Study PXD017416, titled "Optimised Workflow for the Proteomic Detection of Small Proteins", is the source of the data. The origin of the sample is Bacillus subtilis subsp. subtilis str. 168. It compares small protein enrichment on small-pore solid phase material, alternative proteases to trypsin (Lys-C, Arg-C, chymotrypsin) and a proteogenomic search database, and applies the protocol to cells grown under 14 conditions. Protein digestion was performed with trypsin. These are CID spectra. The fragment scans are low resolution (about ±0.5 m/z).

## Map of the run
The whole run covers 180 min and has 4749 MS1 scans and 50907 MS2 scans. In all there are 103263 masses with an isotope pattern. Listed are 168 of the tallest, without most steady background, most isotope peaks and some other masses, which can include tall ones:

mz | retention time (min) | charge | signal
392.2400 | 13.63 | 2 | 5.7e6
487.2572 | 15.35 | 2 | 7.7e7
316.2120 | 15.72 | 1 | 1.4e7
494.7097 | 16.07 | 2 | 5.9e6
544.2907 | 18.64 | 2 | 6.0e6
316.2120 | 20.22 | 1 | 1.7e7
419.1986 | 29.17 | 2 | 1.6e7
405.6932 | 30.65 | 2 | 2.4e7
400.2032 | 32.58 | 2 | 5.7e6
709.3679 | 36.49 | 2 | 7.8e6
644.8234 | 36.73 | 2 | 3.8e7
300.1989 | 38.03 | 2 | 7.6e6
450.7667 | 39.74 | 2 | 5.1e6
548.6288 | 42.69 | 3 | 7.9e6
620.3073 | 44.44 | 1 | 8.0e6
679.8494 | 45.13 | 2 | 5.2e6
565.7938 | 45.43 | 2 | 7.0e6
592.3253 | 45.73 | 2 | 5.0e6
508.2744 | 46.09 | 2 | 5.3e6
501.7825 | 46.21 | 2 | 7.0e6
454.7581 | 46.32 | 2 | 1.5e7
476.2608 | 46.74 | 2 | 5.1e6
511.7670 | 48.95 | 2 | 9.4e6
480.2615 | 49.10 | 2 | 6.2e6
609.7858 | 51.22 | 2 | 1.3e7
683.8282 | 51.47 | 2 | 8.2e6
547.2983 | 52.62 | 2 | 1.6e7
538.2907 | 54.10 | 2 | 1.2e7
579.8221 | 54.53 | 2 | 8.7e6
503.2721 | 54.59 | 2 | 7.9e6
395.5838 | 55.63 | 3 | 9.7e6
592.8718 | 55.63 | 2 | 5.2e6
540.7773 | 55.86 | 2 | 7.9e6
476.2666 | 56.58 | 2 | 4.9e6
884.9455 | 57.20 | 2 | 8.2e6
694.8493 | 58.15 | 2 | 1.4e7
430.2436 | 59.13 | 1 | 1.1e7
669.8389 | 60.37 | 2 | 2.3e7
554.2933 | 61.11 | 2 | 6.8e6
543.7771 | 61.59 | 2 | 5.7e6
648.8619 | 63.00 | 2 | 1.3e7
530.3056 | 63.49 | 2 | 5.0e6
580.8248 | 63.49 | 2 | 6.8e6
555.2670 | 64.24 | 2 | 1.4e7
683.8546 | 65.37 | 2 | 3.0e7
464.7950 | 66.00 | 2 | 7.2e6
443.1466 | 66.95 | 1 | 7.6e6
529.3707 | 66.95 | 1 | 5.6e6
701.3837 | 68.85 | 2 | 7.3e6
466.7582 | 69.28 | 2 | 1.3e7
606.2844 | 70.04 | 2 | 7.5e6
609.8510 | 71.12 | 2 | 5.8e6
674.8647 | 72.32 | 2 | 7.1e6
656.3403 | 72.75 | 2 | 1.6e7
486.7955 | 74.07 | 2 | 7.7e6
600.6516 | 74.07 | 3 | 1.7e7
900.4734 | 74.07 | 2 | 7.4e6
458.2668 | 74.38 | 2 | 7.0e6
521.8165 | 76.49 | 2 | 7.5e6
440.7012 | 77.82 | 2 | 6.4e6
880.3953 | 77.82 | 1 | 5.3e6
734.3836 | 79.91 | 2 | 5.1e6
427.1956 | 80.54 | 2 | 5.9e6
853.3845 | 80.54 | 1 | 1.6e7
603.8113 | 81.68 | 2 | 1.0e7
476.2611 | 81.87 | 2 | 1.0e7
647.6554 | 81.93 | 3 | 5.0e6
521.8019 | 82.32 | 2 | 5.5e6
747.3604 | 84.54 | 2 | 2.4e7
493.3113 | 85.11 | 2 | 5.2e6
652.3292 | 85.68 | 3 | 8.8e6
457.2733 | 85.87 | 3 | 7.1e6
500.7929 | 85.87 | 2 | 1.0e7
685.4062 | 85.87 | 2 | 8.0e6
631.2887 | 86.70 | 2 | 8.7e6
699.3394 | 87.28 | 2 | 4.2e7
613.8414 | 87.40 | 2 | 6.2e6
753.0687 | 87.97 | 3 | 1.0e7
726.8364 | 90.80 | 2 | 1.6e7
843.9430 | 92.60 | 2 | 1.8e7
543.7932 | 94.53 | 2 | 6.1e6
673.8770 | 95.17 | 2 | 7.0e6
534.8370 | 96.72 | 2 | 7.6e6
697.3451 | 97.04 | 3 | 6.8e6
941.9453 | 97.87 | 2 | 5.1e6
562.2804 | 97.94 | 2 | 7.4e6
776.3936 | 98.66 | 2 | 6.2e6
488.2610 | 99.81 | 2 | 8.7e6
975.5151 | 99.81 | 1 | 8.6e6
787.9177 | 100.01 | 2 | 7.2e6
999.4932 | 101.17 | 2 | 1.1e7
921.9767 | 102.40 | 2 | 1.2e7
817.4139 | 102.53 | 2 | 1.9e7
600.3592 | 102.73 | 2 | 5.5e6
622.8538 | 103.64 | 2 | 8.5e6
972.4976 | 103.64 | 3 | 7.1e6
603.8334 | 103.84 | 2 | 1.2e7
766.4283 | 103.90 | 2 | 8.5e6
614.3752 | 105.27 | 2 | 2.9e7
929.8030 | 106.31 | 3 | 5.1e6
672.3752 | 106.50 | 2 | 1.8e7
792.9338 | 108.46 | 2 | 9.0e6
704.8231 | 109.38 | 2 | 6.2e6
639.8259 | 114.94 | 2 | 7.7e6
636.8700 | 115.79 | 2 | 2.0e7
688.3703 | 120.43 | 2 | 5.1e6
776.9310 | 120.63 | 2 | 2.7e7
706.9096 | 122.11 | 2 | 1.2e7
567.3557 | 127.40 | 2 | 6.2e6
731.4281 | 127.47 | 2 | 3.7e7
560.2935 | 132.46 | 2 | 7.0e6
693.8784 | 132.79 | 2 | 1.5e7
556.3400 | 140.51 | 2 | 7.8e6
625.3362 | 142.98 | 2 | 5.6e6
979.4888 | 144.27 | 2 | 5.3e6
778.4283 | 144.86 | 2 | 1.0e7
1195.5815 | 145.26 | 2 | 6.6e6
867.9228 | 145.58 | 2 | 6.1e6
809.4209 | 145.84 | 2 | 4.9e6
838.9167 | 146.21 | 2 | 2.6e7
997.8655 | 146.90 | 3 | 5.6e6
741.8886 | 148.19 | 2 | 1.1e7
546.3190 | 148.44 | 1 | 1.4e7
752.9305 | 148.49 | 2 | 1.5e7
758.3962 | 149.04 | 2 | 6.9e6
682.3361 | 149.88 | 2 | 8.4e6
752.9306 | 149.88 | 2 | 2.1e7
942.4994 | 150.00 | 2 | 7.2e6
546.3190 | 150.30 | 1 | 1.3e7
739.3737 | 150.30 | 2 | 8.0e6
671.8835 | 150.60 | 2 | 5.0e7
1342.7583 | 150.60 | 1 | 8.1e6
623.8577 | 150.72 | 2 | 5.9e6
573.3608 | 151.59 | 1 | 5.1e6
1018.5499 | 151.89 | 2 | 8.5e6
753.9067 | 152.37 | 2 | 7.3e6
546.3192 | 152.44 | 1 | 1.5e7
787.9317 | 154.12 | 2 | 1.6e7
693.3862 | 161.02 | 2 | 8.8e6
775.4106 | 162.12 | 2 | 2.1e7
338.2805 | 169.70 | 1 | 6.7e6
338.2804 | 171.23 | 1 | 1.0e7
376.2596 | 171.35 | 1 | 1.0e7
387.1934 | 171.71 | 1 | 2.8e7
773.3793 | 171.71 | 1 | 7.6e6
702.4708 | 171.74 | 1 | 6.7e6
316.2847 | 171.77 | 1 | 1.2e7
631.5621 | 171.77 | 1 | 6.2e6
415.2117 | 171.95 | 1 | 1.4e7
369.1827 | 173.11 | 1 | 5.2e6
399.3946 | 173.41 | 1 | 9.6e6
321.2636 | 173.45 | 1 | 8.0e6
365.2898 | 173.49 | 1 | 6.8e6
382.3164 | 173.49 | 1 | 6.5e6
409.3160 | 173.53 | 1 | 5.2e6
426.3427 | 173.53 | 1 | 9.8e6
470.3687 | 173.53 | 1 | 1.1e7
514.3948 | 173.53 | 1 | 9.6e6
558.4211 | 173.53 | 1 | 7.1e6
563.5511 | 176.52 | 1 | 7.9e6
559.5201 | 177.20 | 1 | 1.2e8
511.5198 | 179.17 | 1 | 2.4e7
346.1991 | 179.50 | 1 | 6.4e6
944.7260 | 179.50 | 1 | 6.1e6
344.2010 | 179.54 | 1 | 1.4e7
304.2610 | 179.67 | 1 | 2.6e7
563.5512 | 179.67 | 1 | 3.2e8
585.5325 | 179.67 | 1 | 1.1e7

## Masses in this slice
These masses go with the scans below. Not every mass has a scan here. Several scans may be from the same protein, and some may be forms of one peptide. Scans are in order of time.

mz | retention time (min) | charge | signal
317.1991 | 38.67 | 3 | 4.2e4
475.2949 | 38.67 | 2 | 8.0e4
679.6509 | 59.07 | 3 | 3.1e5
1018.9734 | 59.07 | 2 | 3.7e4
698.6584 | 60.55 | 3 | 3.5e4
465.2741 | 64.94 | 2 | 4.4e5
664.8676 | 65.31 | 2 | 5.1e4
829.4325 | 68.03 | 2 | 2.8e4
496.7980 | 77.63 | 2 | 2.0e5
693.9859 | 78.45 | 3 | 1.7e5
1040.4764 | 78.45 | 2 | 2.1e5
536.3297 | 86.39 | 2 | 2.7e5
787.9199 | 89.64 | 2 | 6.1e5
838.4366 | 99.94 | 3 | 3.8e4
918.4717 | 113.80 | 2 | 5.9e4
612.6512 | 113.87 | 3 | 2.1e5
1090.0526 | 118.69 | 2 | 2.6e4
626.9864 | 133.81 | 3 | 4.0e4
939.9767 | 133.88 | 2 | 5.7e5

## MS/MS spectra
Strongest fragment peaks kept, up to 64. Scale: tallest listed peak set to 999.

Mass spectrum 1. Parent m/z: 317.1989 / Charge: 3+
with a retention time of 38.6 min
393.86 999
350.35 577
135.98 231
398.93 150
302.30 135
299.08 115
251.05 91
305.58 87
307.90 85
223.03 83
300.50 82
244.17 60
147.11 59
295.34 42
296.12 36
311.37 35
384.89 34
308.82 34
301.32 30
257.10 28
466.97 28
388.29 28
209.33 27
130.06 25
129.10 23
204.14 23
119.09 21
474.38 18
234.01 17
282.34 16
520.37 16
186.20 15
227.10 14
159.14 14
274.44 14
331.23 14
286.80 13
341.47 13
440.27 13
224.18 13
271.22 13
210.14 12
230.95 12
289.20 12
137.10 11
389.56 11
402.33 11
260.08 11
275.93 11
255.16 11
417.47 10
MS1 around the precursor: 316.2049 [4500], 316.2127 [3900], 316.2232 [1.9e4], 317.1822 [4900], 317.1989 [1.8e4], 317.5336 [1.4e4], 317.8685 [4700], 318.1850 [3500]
Fragment annotation: 147.11 y1 +K, 244.17 y4^2+ +RAL, 350.35 y6^2+ +VL, 393.86 y7^2+ +S, 251.05 b2 +YS, 129.10 y1-H2O, 130.06 y1-NH3, 223.03 a2 or b4-H2O^2+, 135.98 Y immonium
Candidate peptides:
- YSVLRALK | 0.99
From: GTPase Der (der, P50743)

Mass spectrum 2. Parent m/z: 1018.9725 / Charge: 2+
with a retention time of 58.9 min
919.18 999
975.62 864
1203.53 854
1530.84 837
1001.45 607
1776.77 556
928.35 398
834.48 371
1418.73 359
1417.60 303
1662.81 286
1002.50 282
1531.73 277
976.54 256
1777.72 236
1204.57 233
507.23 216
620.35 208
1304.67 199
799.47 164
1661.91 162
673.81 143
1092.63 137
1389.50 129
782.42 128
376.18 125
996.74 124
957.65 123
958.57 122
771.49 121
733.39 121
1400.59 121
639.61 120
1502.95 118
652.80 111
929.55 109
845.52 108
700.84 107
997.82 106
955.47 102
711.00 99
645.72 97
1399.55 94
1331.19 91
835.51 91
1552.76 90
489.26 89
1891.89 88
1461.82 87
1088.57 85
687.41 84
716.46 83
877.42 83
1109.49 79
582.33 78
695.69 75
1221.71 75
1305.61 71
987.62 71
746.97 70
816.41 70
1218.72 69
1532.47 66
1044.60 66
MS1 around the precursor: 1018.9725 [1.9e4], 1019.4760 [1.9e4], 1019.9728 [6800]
Fragment annotation: 376.18 y3 +DNK, 507.23 y4 +M, 620.35 y5 +I, 733.39 y6 +L, 834.48 y7 +T, 1109.49 y9 +C[Carbamidomethyl]D, 1552.76 y13, 919.18 y16^2+ +GAR, 799.47 b8, 928.35 b9 +E, 1088.57 b10 +C[Carbamidomethyl], 1203.53 b11 +D, 1304.67 b12 +T, 652.80 b12^2+, 1417.60 b13 +L, 1530.84 b14 +I, 1661.91 b15 +M, 1776.77 b16 +D, 489.26 y4-H2O, 716.46 y6-NH3, 816.41 y7-H2O, 1221.71 y10-NH3, 782.42 b8-NH3, 1399.55 b13-H2O, 1400.59 b13-NH3, 771.49 a8, 835.51 y7 13C, 929.55 b9 13C, 1204.57 b11 13C, 1305.61 b12 13C, 1531.73 b14 13C, 1777.72 b16 13C
Candidate peptides:
- AEGARSNIEC[Carbamidomethyl]DTLIMDNK | 0.99
From: Iron-sulfur cluster assembly protein SufB (sufB, O32162)

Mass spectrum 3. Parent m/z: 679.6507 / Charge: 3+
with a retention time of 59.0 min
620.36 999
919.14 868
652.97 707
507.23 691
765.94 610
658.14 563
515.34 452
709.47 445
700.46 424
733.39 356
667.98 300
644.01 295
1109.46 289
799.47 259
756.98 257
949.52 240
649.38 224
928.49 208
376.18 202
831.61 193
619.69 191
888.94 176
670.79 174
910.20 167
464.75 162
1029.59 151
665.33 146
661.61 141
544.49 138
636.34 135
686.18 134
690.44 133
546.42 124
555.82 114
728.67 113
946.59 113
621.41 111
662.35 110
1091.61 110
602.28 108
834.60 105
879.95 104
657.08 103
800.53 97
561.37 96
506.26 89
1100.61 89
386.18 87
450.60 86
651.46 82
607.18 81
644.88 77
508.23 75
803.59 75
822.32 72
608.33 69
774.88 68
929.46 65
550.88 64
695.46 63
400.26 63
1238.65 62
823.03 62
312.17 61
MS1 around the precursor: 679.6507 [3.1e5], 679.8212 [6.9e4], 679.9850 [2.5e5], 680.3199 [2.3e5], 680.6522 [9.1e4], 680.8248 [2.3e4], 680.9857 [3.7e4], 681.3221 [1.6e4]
Same neutral mass as scan 2, at another charge and at about the same time. The peaks in common include that scan's b12^2+, y3, y4, y5, y6, y7, y9 and y16^2+.
Fragment annotation: 376.18 y3 +DNK, 507.23 y4 +M, 620.36 y5 +I, 733.39 y6 +L, 834.60 y7 +T, 949.52 y8 +D, 1109.46 y9 +C[Carbamidomethyl], 1238.65 y10 +E, 619.69 y10^2+, 919.14 y16^2+, 799.47 b8, 400.26 b8^2+, 928.49 b9 +E, 464.75 b9^2+, 652.97 b12^2+ +C[Carbamidomethyl]DT, 709.47 b13^2+ +L, 765.94 b14^2+ +I, 831.61 b15^2+ +M, 888.94 b16^2+ +D, 546.42 y9-H2O^2+, 312.17 b4-NH3, 644.01 b12-H2O^2+, 700.46 b13-H2O^2+, 756.98 b14-H2O^2+, 822.32 b15-H2O^2+, 879.95 b16-H2O^2+, 602.28 b11^2+ or y5-H2O, 508.23 y4 13C, 621.41 y5 13C, 800.53 b8 13C, 929.46 b9 13C
Candidate peptides:
- AEGARSNIEC[Carbamidomethyl]DTLIMDNK | 0.99
From: Iron-sulfur cluster assembly protein SufB (sufB, O32162)

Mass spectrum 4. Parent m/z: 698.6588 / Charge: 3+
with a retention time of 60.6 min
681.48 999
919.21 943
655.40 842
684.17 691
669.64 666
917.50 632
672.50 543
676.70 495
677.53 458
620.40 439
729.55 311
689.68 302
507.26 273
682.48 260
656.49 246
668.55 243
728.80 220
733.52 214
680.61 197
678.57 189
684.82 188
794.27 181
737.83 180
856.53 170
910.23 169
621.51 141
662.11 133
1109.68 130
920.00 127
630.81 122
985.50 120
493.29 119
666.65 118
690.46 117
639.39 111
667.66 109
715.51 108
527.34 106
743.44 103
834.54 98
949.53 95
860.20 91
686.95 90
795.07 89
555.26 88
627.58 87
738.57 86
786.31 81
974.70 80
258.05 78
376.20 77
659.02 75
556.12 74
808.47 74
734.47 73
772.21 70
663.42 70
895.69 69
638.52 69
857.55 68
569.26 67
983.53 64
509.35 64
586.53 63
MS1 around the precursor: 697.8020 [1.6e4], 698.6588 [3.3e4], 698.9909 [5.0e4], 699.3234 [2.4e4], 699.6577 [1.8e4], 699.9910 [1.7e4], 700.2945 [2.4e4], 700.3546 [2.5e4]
Against scan 2, the neutral mass is about 57.02 Da heavier. Shared peaks include that scan's y3, y4, y5, y7, y9 and y16^2+. Moved by the same mass, divided by the ion's charge: that scan's b8 to 856.53, b9 to 985.50, b12^2+ to 681.48.
Fragment annotation: 376.20 y3 +DNK, 507.26 y4 +M, 620.40 y5 +I, 834.54 y7 +TL, 949.53 y8 +D, 1109.68 y9 +C[Carbamidomethyl], 555.26 y9^2+, 676.70 y11^2+ +IE, 919.21 y16^2+, 983.53 y17^2+ +E, 258.05 b2 +[Carbamidomethyl]-AE, 743.44 b7, 856.53 b8 +I, 985.50 b9 +E, 493.29 b9^2+, 630.81 b11^2+ +C[Carbamidomethyl]D, 681.48 b12^2+ +T, 737.83 b13^2+ +L, 860.20 b15^2+ +IM, 917.50 b16^2+ +D, 672.50 b12-H2O^2+, 715.51 y6-H2O or a7, 733.52 y6 or y12^2+, 974.70 b17^2+ or y17-H2O^2+, 621.51 y5 13C, 857.55 b8 13C
Candidate peptides:
- [Carbamidomethyl]-AEGARSNIEC[Carbamidomethyl]DTLIMDNK | 0.80
From: Iron-sulfur cluster assembly protein SufB (sufB, O32162), if the peptide is right

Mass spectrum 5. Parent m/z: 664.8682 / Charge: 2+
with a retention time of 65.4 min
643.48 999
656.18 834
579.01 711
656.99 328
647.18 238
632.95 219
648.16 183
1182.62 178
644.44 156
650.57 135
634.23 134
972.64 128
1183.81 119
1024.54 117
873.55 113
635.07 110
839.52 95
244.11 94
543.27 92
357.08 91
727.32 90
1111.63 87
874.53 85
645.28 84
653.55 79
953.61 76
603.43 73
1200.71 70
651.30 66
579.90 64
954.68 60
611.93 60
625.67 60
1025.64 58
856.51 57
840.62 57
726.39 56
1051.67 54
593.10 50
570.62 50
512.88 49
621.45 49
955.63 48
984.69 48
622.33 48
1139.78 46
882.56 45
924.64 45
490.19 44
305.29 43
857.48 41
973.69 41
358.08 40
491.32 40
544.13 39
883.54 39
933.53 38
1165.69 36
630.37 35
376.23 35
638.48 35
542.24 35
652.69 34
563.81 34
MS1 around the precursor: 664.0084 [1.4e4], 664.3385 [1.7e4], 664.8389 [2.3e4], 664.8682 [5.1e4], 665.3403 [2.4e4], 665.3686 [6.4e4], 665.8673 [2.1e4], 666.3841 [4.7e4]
Fragment annotation: 305.29 y3 +SAK, 376.23 y4 +A, 490.19 y5 +N, 603.43 y6 +L, 873.55 y8 +NR, 972.64 y9 +V, 543.27 y10^2+ +L, 579.01 y11^2+ +A, 244.11 b2 +[Carbamyl]-EA, 357.08 b3 +L, 726.39 b6 +VNR, 839.52 b7 +L, 953.61 b8 +N, 1024.54 b9 +A, 1111.63 b10 +S, 1182.62 b11 +A, 856.51 y8-NH3, 1165.69 b11-NH3, 542.24 a5, 656.18 precursor-H2O^2+, 840.62 b7 13C, 973.69 y9 13C, 1025.64 b9 13C, 1183.81 b11 13C
Candidate peptides:
- [Carbamyl]-EALVNRLNASAK | 0.90
From: Adenine deaminase (adeC, P39761)

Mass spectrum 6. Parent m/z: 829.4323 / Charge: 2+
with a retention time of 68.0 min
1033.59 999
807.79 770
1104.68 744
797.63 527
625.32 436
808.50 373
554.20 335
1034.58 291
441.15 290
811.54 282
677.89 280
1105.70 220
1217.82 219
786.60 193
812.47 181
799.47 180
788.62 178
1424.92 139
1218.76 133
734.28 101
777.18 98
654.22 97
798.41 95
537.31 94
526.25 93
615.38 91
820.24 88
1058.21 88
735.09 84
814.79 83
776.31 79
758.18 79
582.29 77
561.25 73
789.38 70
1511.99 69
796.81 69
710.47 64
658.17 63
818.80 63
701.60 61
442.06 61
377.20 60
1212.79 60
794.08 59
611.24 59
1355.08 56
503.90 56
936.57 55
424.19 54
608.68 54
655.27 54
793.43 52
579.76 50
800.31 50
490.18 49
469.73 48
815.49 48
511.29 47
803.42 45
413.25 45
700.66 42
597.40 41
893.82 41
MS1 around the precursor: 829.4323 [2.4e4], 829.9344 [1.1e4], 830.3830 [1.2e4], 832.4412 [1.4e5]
Fragment annotation: 936.57 y9, 1033.59 y10 +P, 1104.68 y11 +A, 1217.82 y12 +L, 677.89 y13^2+ +H, 441.15 b3 +[Carbamyl]-M[Oxidation]IH, 554.20 b4 +L, 625.32 b5 +A, 1212.79 b11, 1424.92 b13 +IV, 1511.99 b14 +S, 537.31 b4-NH3, 413.25 a3, 526.25 a4, 597.40 a5, 820.24 precursor-H2O^2+, 442.06 b3 13C, 1034.58 y10 13C, 1105.70 y11 13C, 1218.76 y12 13C
Candidate peptides:
- [Carbamyl]-M[Oxidation]IHLAPNTSSTIVSK | 0.90
From: Iron-sulfur cluster assembly protein SufB (sufB, O32162)

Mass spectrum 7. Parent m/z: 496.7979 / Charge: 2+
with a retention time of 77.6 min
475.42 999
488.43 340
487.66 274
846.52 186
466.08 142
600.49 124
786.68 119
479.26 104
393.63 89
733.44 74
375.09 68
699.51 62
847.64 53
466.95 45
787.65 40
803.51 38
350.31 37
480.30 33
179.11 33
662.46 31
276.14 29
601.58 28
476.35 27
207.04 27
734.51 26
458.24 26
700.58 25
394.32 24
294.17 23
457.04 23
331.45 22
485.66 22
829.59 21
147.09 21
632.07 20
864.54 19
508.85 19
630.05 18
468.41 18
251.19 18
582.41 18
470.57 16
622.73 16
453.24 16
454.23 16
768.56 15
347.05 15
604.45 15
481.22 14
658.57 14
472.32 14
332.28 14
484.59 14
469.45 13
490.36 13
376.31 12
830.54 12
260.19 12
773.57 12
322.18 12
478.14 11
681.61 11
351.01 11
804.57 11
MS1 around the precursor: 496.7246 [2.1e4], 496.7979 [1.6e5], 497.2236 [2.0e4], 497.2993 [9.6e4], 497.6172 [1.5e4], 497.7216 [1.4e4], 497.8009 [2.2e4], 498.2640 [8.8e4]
Compared with scan 1, this peptide measures about 43.01 Da heavier. The peaks in common include scan 1's y1, y6^2+ and y7^2+. Moved by the same mass: that scan's b2 to 294.17.
Fragment annotation: 147.09 y1 +K, 331.45 y3 +AL, 600.49 y5 +LR, 699.51 y6 +V, 350.31 y6^2+, 786.68 y7 +S, 393.63 y7^2+, 207.04 b1 +[Carbamyl]-Y, 294.17 b2 +S, 662.46 b5 +VLR, 733.44 b6 +A, 846.52 b7 +L, 276.14 b2-H2O, 829.59 b7-NH3, 179.11 a1, 487.66 precursor-H2O^2+, 601.58 y5 13C, 700.58 y6 13C, 734.51 b6 13C, 787.65 y7 13C, 830.54 b7-NH3 13C, 847.64 b7 13C
Candidate peptides:
- [Carbamyl]-YSVLRALK | 0.85
From: GTPase Der (der, P50743)

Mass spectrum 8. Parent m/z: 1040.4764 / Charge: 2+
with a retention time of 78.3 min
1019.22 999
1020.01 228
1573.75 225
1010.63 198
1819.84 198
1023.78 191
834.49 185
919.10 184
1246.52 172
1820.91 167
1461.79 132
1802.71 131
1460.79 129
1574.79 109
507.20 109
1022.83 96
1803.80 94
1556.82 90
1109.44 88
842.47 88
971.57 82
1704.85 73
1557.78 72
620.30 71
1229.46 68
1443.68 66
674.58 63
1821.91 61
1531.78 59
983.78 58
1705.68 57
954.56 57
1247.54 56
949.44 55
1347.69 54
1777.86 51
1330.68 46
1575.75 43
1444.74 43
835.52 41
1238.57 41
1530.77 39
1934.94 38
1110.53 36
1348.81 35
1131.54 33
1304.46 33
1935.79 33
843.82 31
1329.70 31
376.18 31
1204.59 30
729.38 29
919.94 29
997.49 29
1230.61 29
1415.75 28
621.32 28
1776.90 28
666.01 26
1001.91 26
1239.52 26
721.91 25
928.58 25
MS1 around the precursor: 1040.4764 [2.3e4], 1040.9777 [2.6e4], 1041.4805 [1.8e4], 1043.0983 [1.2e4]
Against scan 2, the neutral mass is about 43.01 Da heavier. The peaks in common include scan 2's y3, y4, y5, y7, y9 and y16^2+. Moved by the same mass: that scan's b8 to 842.47, b9 to 971.57, b10 to 1131.54, b11 to 1246.52, b12 to 1347.69.
Fragment annotation: 376.18 y3 +DNK, 507.20 y4 +M, 620.30 y5 +I, 834.49 y7 +TL, 949.44 y8 +D, 1109.44 y9 +C[Carbamidomethyl], 1238.57 y10 +E, 919.10 y16^2+, 729.38 b7, 842.47 b8 +I, 971.57 b9 +E, 1131.54 b10 +C[Carbamidomethyl], 1246.52 b11 +D, 1347.69 b12 +T, 1460.79 b13 +L, 1573.75 b14 +I, 1704.85 b15 +M, 1819.84 b16 +D, 954.56 b9-NH3, 1229.46 b11-NH3, 1329.70 b12-H2O, 1330.68 b12-NH3, 1443.68 b13-NH3, 1556.82 b14-NH3, 1802.71 b16-NH3, 621.32 y5 13C, 835.52 y7 13C, 1110.53 y9 13C, 1230.61 b11-NH3 13C, 1239.52 y10 13C, 1247.54 b11 13C, 1348.81 b12 13C, 1444.74 b13-NH3 13C, 1461.79 b13 13C, 1557.78 b14-NH3 13C, 1574.79 b14 13C, 1705.68 b15 13C, 1803.80 b16-NH3 13C, 1820.91 b16 13C
Candidate peptides:
- [Carbamyl]-AEGARSNIEC[Carbamidomethyl]DTLIMDNK | 0.85
From: Iron-sulfur cluster assembly protein SufB (sufB, O32162)

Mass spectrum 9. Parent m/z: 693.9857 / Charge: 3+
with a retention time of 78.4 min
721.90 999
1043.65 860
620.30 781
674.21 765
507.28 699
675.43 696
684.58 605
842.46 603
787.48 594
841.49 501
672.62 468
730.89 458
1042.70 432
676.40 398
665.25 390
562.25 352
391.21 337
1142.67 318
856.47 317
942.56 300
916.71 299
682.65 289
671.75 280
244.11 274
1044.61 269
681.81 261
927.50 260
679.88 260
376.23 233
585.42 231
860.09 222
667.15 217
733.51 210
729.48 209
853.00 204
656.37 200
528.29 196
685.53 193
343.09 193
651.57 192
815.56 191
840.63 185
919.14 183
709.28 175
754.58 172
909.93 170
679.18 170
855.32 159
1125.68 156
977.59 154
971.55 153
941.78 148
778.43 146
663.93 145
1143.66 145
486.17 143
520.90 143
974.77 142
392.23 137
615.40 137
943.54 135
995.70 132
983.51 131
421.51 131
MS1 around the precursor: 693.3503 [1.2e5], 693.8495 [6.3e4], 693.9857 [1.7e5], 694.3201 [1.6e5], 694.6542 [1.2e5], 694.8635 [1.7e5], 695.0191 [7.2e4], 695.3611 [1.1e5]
The same neutral mass as scan 8, in a different charge state and at about the same time. Recurring here: scan 8's b7, b8, b9, y3, y4, y5 and y16^2+.
Fragment annotation: 376.23 y3 +DNK, 507.28 y4 +M, 620.30 y5 +I, 855.32 y14^2+, 919.14 y16^2+ +GA, 983.51 y17^2+ +E, 244.11 b2 +[Carbamyl]-AE, 528.29 b5 +GAR, 615.40 b6 +S, 729.48 b7 +N, 842.46 b8 +I, 971.55 b9 +E, 486.17 b9^2+, 674.21 b12^2+ +C[Carbamidomethyl]DT, 730.89 b13^2+ +L, 787.48 b14^2+ +I, 853.00 b15^2+ +M, 721.90 b13-H2O^2+, 778.43 b14-H2O^2+, 733.51 y6 or y12^2+
Candidate peptides:
- [Carbamyl]-AEGARSNIEC[Carbamidomethyl]DTLIMDNK | 0.85
From: Iron-sulfur cluster assembly protein SufB (sufB, O32162)

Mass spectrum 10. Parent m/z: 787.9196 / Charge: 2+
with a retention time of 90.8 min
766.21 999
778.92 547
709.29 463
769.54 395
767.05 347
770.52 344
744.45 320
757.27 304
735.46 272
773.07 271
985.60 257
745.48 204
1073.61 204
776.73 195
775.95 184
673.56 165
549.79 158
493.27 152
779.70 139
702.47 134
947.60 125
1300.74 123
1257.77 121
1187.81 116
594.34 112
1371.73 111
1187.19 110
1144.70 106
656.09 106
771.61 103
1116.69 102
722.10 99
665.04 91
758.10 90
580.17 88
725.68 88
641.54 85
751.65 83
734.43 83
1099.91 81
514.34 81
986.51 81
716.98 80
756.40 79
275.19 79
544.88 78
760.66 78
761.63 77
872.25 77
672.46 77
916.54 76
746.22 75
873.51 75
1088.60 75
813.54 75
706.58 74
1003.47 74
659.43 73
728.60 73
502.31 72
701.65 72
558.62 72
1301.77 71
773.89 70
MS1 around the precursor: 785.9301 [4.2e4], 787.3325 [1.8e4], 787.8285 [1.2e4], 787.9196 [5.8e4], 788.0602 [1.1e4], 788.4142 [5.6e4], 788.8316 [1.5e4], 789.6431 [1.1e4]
Fragment annotation: 275.19 y3 +AGK, 659.43 y7, 873.51 y9 +TL, 673.56 y14^2+, 514.34 b5, 702.47 b7 +GM, 916.54 b9 +TL, 1003.47 b10 +S, 1116.69 b11 +I, 1187.81 b12 +A, 1300.74 b13 +L, 1371.73 b14 +A, 641.54 y7-H2O, 985.60 b10-H2O, 1088.60 a11, 778.92 precursor-H2O^2+, 986.51 b10-H2O 13C, 1301.77 b13 13C
Candidate peptides:
- [Carbamyl]-GEGARGMTLSIALAGK | 0.70
From: Iron-sulfur cluster assembly protein SufB (sufB, O32162), if the peptide is right

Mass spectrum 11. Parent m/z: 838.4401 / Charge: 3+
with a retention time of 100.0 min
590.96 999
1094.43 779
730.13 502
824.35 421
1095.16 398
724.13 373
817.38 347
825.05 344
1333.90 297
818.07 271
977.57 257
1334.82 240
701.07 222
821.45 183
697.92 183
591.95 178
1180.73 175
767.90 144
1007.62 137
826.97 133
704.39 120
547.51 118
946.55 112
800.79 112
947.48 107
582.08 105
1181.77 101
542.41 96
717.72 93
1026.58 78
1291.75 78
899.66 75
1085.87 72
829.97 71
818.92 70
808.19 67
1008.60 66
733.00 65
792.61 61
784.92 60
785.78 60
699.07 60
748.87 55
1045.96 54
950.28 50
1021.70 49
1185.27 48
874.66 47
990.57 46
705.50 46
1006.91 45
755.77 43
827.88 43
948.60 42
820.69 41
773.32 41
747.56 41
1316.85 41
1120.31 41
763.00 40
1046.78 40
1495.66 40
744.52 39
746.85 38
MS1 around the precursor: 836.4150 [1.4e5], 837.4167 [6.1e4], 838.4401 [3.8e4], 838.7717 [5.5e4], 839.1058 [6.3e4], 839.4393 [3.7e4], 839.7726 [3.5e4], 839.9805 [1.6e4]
Fragment annotation: 704.39 y7, 817.38 y8 +I, 946.55 y9 +E, 542.41 y10^2+ +H, 1180.73 y11 +P, 590.96 y11^2+, 1495.66 y14 +VTD, 1094.43 y21^2+, 730.13 y21^3+, 800.79 y23^3+ +VL, 1333.90 b13, 705.50 y7 13C, 1181.77 y11 13C, 1334.82 b13 13C
Candidate peptides:
- [Carbamyl]-AVLPHGVTTVVTDPHEIANVSGEK | 0.75
From: Adenine deaminase (adeC, P39761), if the peptide is right

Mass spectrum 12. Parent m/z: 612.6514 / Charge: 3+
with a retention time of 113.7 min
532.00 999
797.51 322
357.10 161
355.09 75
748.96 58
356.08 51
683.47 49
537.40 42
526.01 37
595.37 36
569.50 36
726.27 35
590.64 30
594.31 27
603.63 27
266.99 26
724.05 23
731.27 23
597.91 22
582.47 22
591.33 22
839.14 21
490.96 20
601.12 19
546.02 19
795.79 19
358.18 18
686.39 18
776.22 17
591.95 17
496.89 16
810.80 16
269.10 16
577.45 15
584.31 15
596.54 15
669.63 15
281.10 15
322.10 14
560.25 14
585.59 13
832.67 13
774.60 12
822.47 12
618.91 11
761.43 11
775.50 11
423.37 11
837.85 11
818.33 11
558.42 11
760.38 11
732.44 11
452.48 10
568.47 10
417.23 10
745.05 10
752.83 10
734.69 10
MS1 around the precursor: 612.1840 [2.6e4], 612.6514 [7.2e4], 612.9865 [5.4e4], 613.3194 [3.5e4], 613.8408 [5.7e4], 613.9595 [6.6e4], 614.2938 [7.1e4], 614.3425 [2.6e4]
Fragment annotation: 537.40 y9^2+, 683.47 y11^2+ +EY, 748.96 y12^2+ +M, 797.51 y13^2+ +P, 532.00 b9^2+
Candidate peptides:
- ELPMEYAVEMNRLIK | 0.99
From: Iron-sulfur cluster assembly protein SufB (sufB, O32162)

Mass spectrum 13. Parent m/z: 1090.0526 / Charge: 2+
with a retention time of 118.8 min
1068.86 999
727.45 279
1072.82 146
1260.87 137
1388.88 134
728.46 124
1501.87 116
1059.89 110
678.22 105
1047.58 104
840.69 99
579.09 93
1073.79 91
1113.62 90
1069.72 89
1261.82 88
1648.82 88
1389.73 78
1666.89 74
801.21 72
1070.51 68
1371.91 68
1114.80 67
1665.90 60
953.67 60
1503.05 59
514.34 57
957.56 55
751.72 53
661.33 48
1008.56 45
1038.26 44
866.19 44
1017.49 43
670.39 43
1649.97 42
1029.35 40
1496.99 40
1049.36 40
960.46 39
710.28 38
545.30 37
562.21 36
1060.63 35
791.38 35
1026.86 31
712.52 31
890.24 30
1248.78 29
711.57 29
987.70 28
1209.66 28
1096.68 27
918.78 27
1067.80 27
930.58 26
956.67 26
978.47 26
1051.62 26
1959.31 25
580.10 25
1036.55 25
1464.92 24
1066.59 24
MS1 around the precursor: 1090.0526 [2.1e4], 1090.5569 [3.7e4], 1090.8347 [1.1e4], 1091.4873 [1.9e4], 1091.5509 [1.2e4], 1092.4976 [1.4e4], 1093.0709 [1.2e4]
Fragment annotation: 514.34 y5, 670.39 y6 +R, 727.45 y7 +G, 840.69 y8 +I, 953.67 y9 +L, 1113.62 y10 +C[Carbamidomethyl], 1260.87 y11 +F, 1388.88 y12 +Q, 1501.87 y13 +I, 751.72 y13^2+, 801.21 y14^2+ +V, 579.09 b4, 678.22 b5 +V, 791.38 b6 +I, 1066.59 b8 +QF, 1665.90 b13, 1096.68 y10-NH3, 1371.91 y12-NH3, 562.21 b4-NH3, 661.33 b5-NH3, 1049.36 b8-NH3, 1209.66 b9-NH3, 1648.82 b13-NH3, 580.10 b4 13C, 728.46 y7 13C, 1114.80 y10 13C, 1261.82 y11 13C, 1389.73 y12 13C, 1503.05 y13 13C, 1649.97 b13-NH3 13C, 1666.89 b13 13C
Candidate peptides:
- [Carbamyl]-YNEEVIQFC[Carbamidomethyl]LIGRPNVGK | 0.45
From: GTPase Der (der, P50743), if the peptide is right

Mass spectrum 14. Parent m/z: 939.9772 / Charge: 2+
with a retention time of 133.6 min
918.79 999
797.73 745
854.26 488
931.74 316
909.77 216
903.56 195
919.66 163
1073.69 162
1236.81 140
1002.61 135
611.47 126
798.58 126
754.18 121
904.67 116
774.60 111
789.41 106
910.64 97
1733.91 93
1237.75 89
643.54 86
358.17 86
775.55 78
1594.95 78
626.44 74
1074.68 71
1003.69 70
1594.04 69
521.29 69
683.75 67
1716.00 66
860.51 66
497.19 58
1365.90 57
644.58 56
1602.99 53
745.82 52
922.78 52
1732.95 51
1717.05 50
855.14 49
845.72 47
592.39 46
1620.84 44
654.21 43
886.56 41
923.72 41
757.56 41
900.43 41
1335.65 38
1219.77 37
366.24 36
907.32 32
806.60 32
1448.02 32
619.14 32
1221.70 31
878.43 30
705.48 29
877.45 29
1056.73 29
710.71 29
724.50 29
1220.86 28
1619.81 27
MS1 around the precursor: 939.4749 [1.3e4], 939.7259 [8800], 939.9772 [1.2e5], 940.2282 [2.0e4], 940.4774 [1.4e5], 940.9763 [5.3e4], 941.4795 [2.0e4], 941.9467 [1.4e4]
Fragment annotation: 643.54 y5, 774.60 y6 +M, 903.56 y7 +E, 1002.61 y8 +V, 1073.69 y9 +A, 1236.81 y10 +Y, 619.14 y10^2+, 1365.90 y11 +E, 1594.04 y13 +PM, 797.73 y13^2+, 854.26 y14^2+ +L, 806.60 b6, 877.45 b7 +A, 754.18 b12^2+, 1619.81 b13 +L, 1732.95 b14 +I, 757.56 y6-NH3, 886.56 y7-NH3, 1056.73 y9-NH3, 1219.77 y10-NH3, 366.24 b3-NH3, 789.41 b6-NH3, 860.51 b7-NH3, 1716.00 b14-NH3, 904.67 y7 13C, 1003.69 y8 13C, 1074.68 y9 13C, 1220.86 y10-NH3 13C, 1237.75 y10 13C, 1594.95 y13 13C, 1717.05 b14-NH3 13C
Candidate peptides:
- [Carbamyl]-ELPMEYAVEMNRLIK | 0.85
From: Iron-sulfur cluster assembly protein SufB (sufB, O32162)

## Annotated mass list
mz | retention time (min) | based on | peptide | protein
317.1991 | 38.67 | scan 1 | YSVLRALK | der
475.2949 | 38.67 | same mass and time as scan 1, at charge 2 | YSVLRALK | der
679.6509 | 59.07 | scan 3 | AEGARSNIEC[Carbamidomethyl]DTLIMDNK | sufB
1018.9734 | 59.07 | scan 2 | AEGARSNIEC[Carbamidomethyl]DTLIMDNK | sufB
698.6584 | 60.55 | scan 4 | [Carbamidomethyl]-AEGARSNIEC[Carbamidomethyl]DTLIMDNK (uncertain) | sufB, if the peptide is right
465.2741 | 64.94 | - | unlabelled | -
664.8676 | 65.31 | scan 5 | [Carbamyl]-EALVNRLNASAK | adeC
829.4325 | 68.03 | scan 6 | [Carbamyl]-M[Oxidation]IHLAPNTSSTIVSK | sufB
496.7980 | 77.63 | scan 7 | [Carbamyl]-YSVLRALK | der
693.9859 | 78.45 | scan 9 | [Carbamyl]-AEGARSNIEC[Carbamidomethyl]DTLIMDNK | sufB
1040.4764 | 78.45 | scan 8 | [Carbamyl]-AEGARSNIEC[Carbamidomethyl]DTLIMDNK | sufB
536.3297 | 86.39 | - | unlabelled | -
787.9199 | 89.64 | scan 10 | [Carbamyl]-GEGARGMTLSIALAGK (uncertain) | sufB, if the peptide is right
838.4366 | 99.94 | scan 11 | [Carbamyl]-AVLPHGVTTVVTDPHEIANVSGEK (uncertain) | adeC, if the peptide is right
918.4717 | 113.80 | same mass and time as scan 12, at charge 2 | ELPMEYAVEMNRLIK | sufB
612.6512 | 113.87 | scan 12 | ELPMEYAVEMNRLIK | sufB
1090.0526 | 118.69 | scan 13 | [Carbamyl]-YNEEVIQFC[Carbamidomethyl]LIGRPNVGK (only a guess) | der, if the peptide is right
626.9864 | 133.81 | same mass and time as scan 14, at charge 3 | [Carbamyl]-ELPMEYAVEMNRLIK | sufB
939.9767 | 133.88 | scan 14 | [Carbamyl]-ELPMEYAVEMNRLIK | sufB

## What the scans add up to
- Scans 2, 3, 6, 8, 9, 12 and 14: 3 peptides of Iron-sulfur cluster assembly protein SufB (sufB, O32162). These scans cover residues 331-345, 366-383 and 443-457 of its 465 residues. Scans 4 and 10 may belong here too.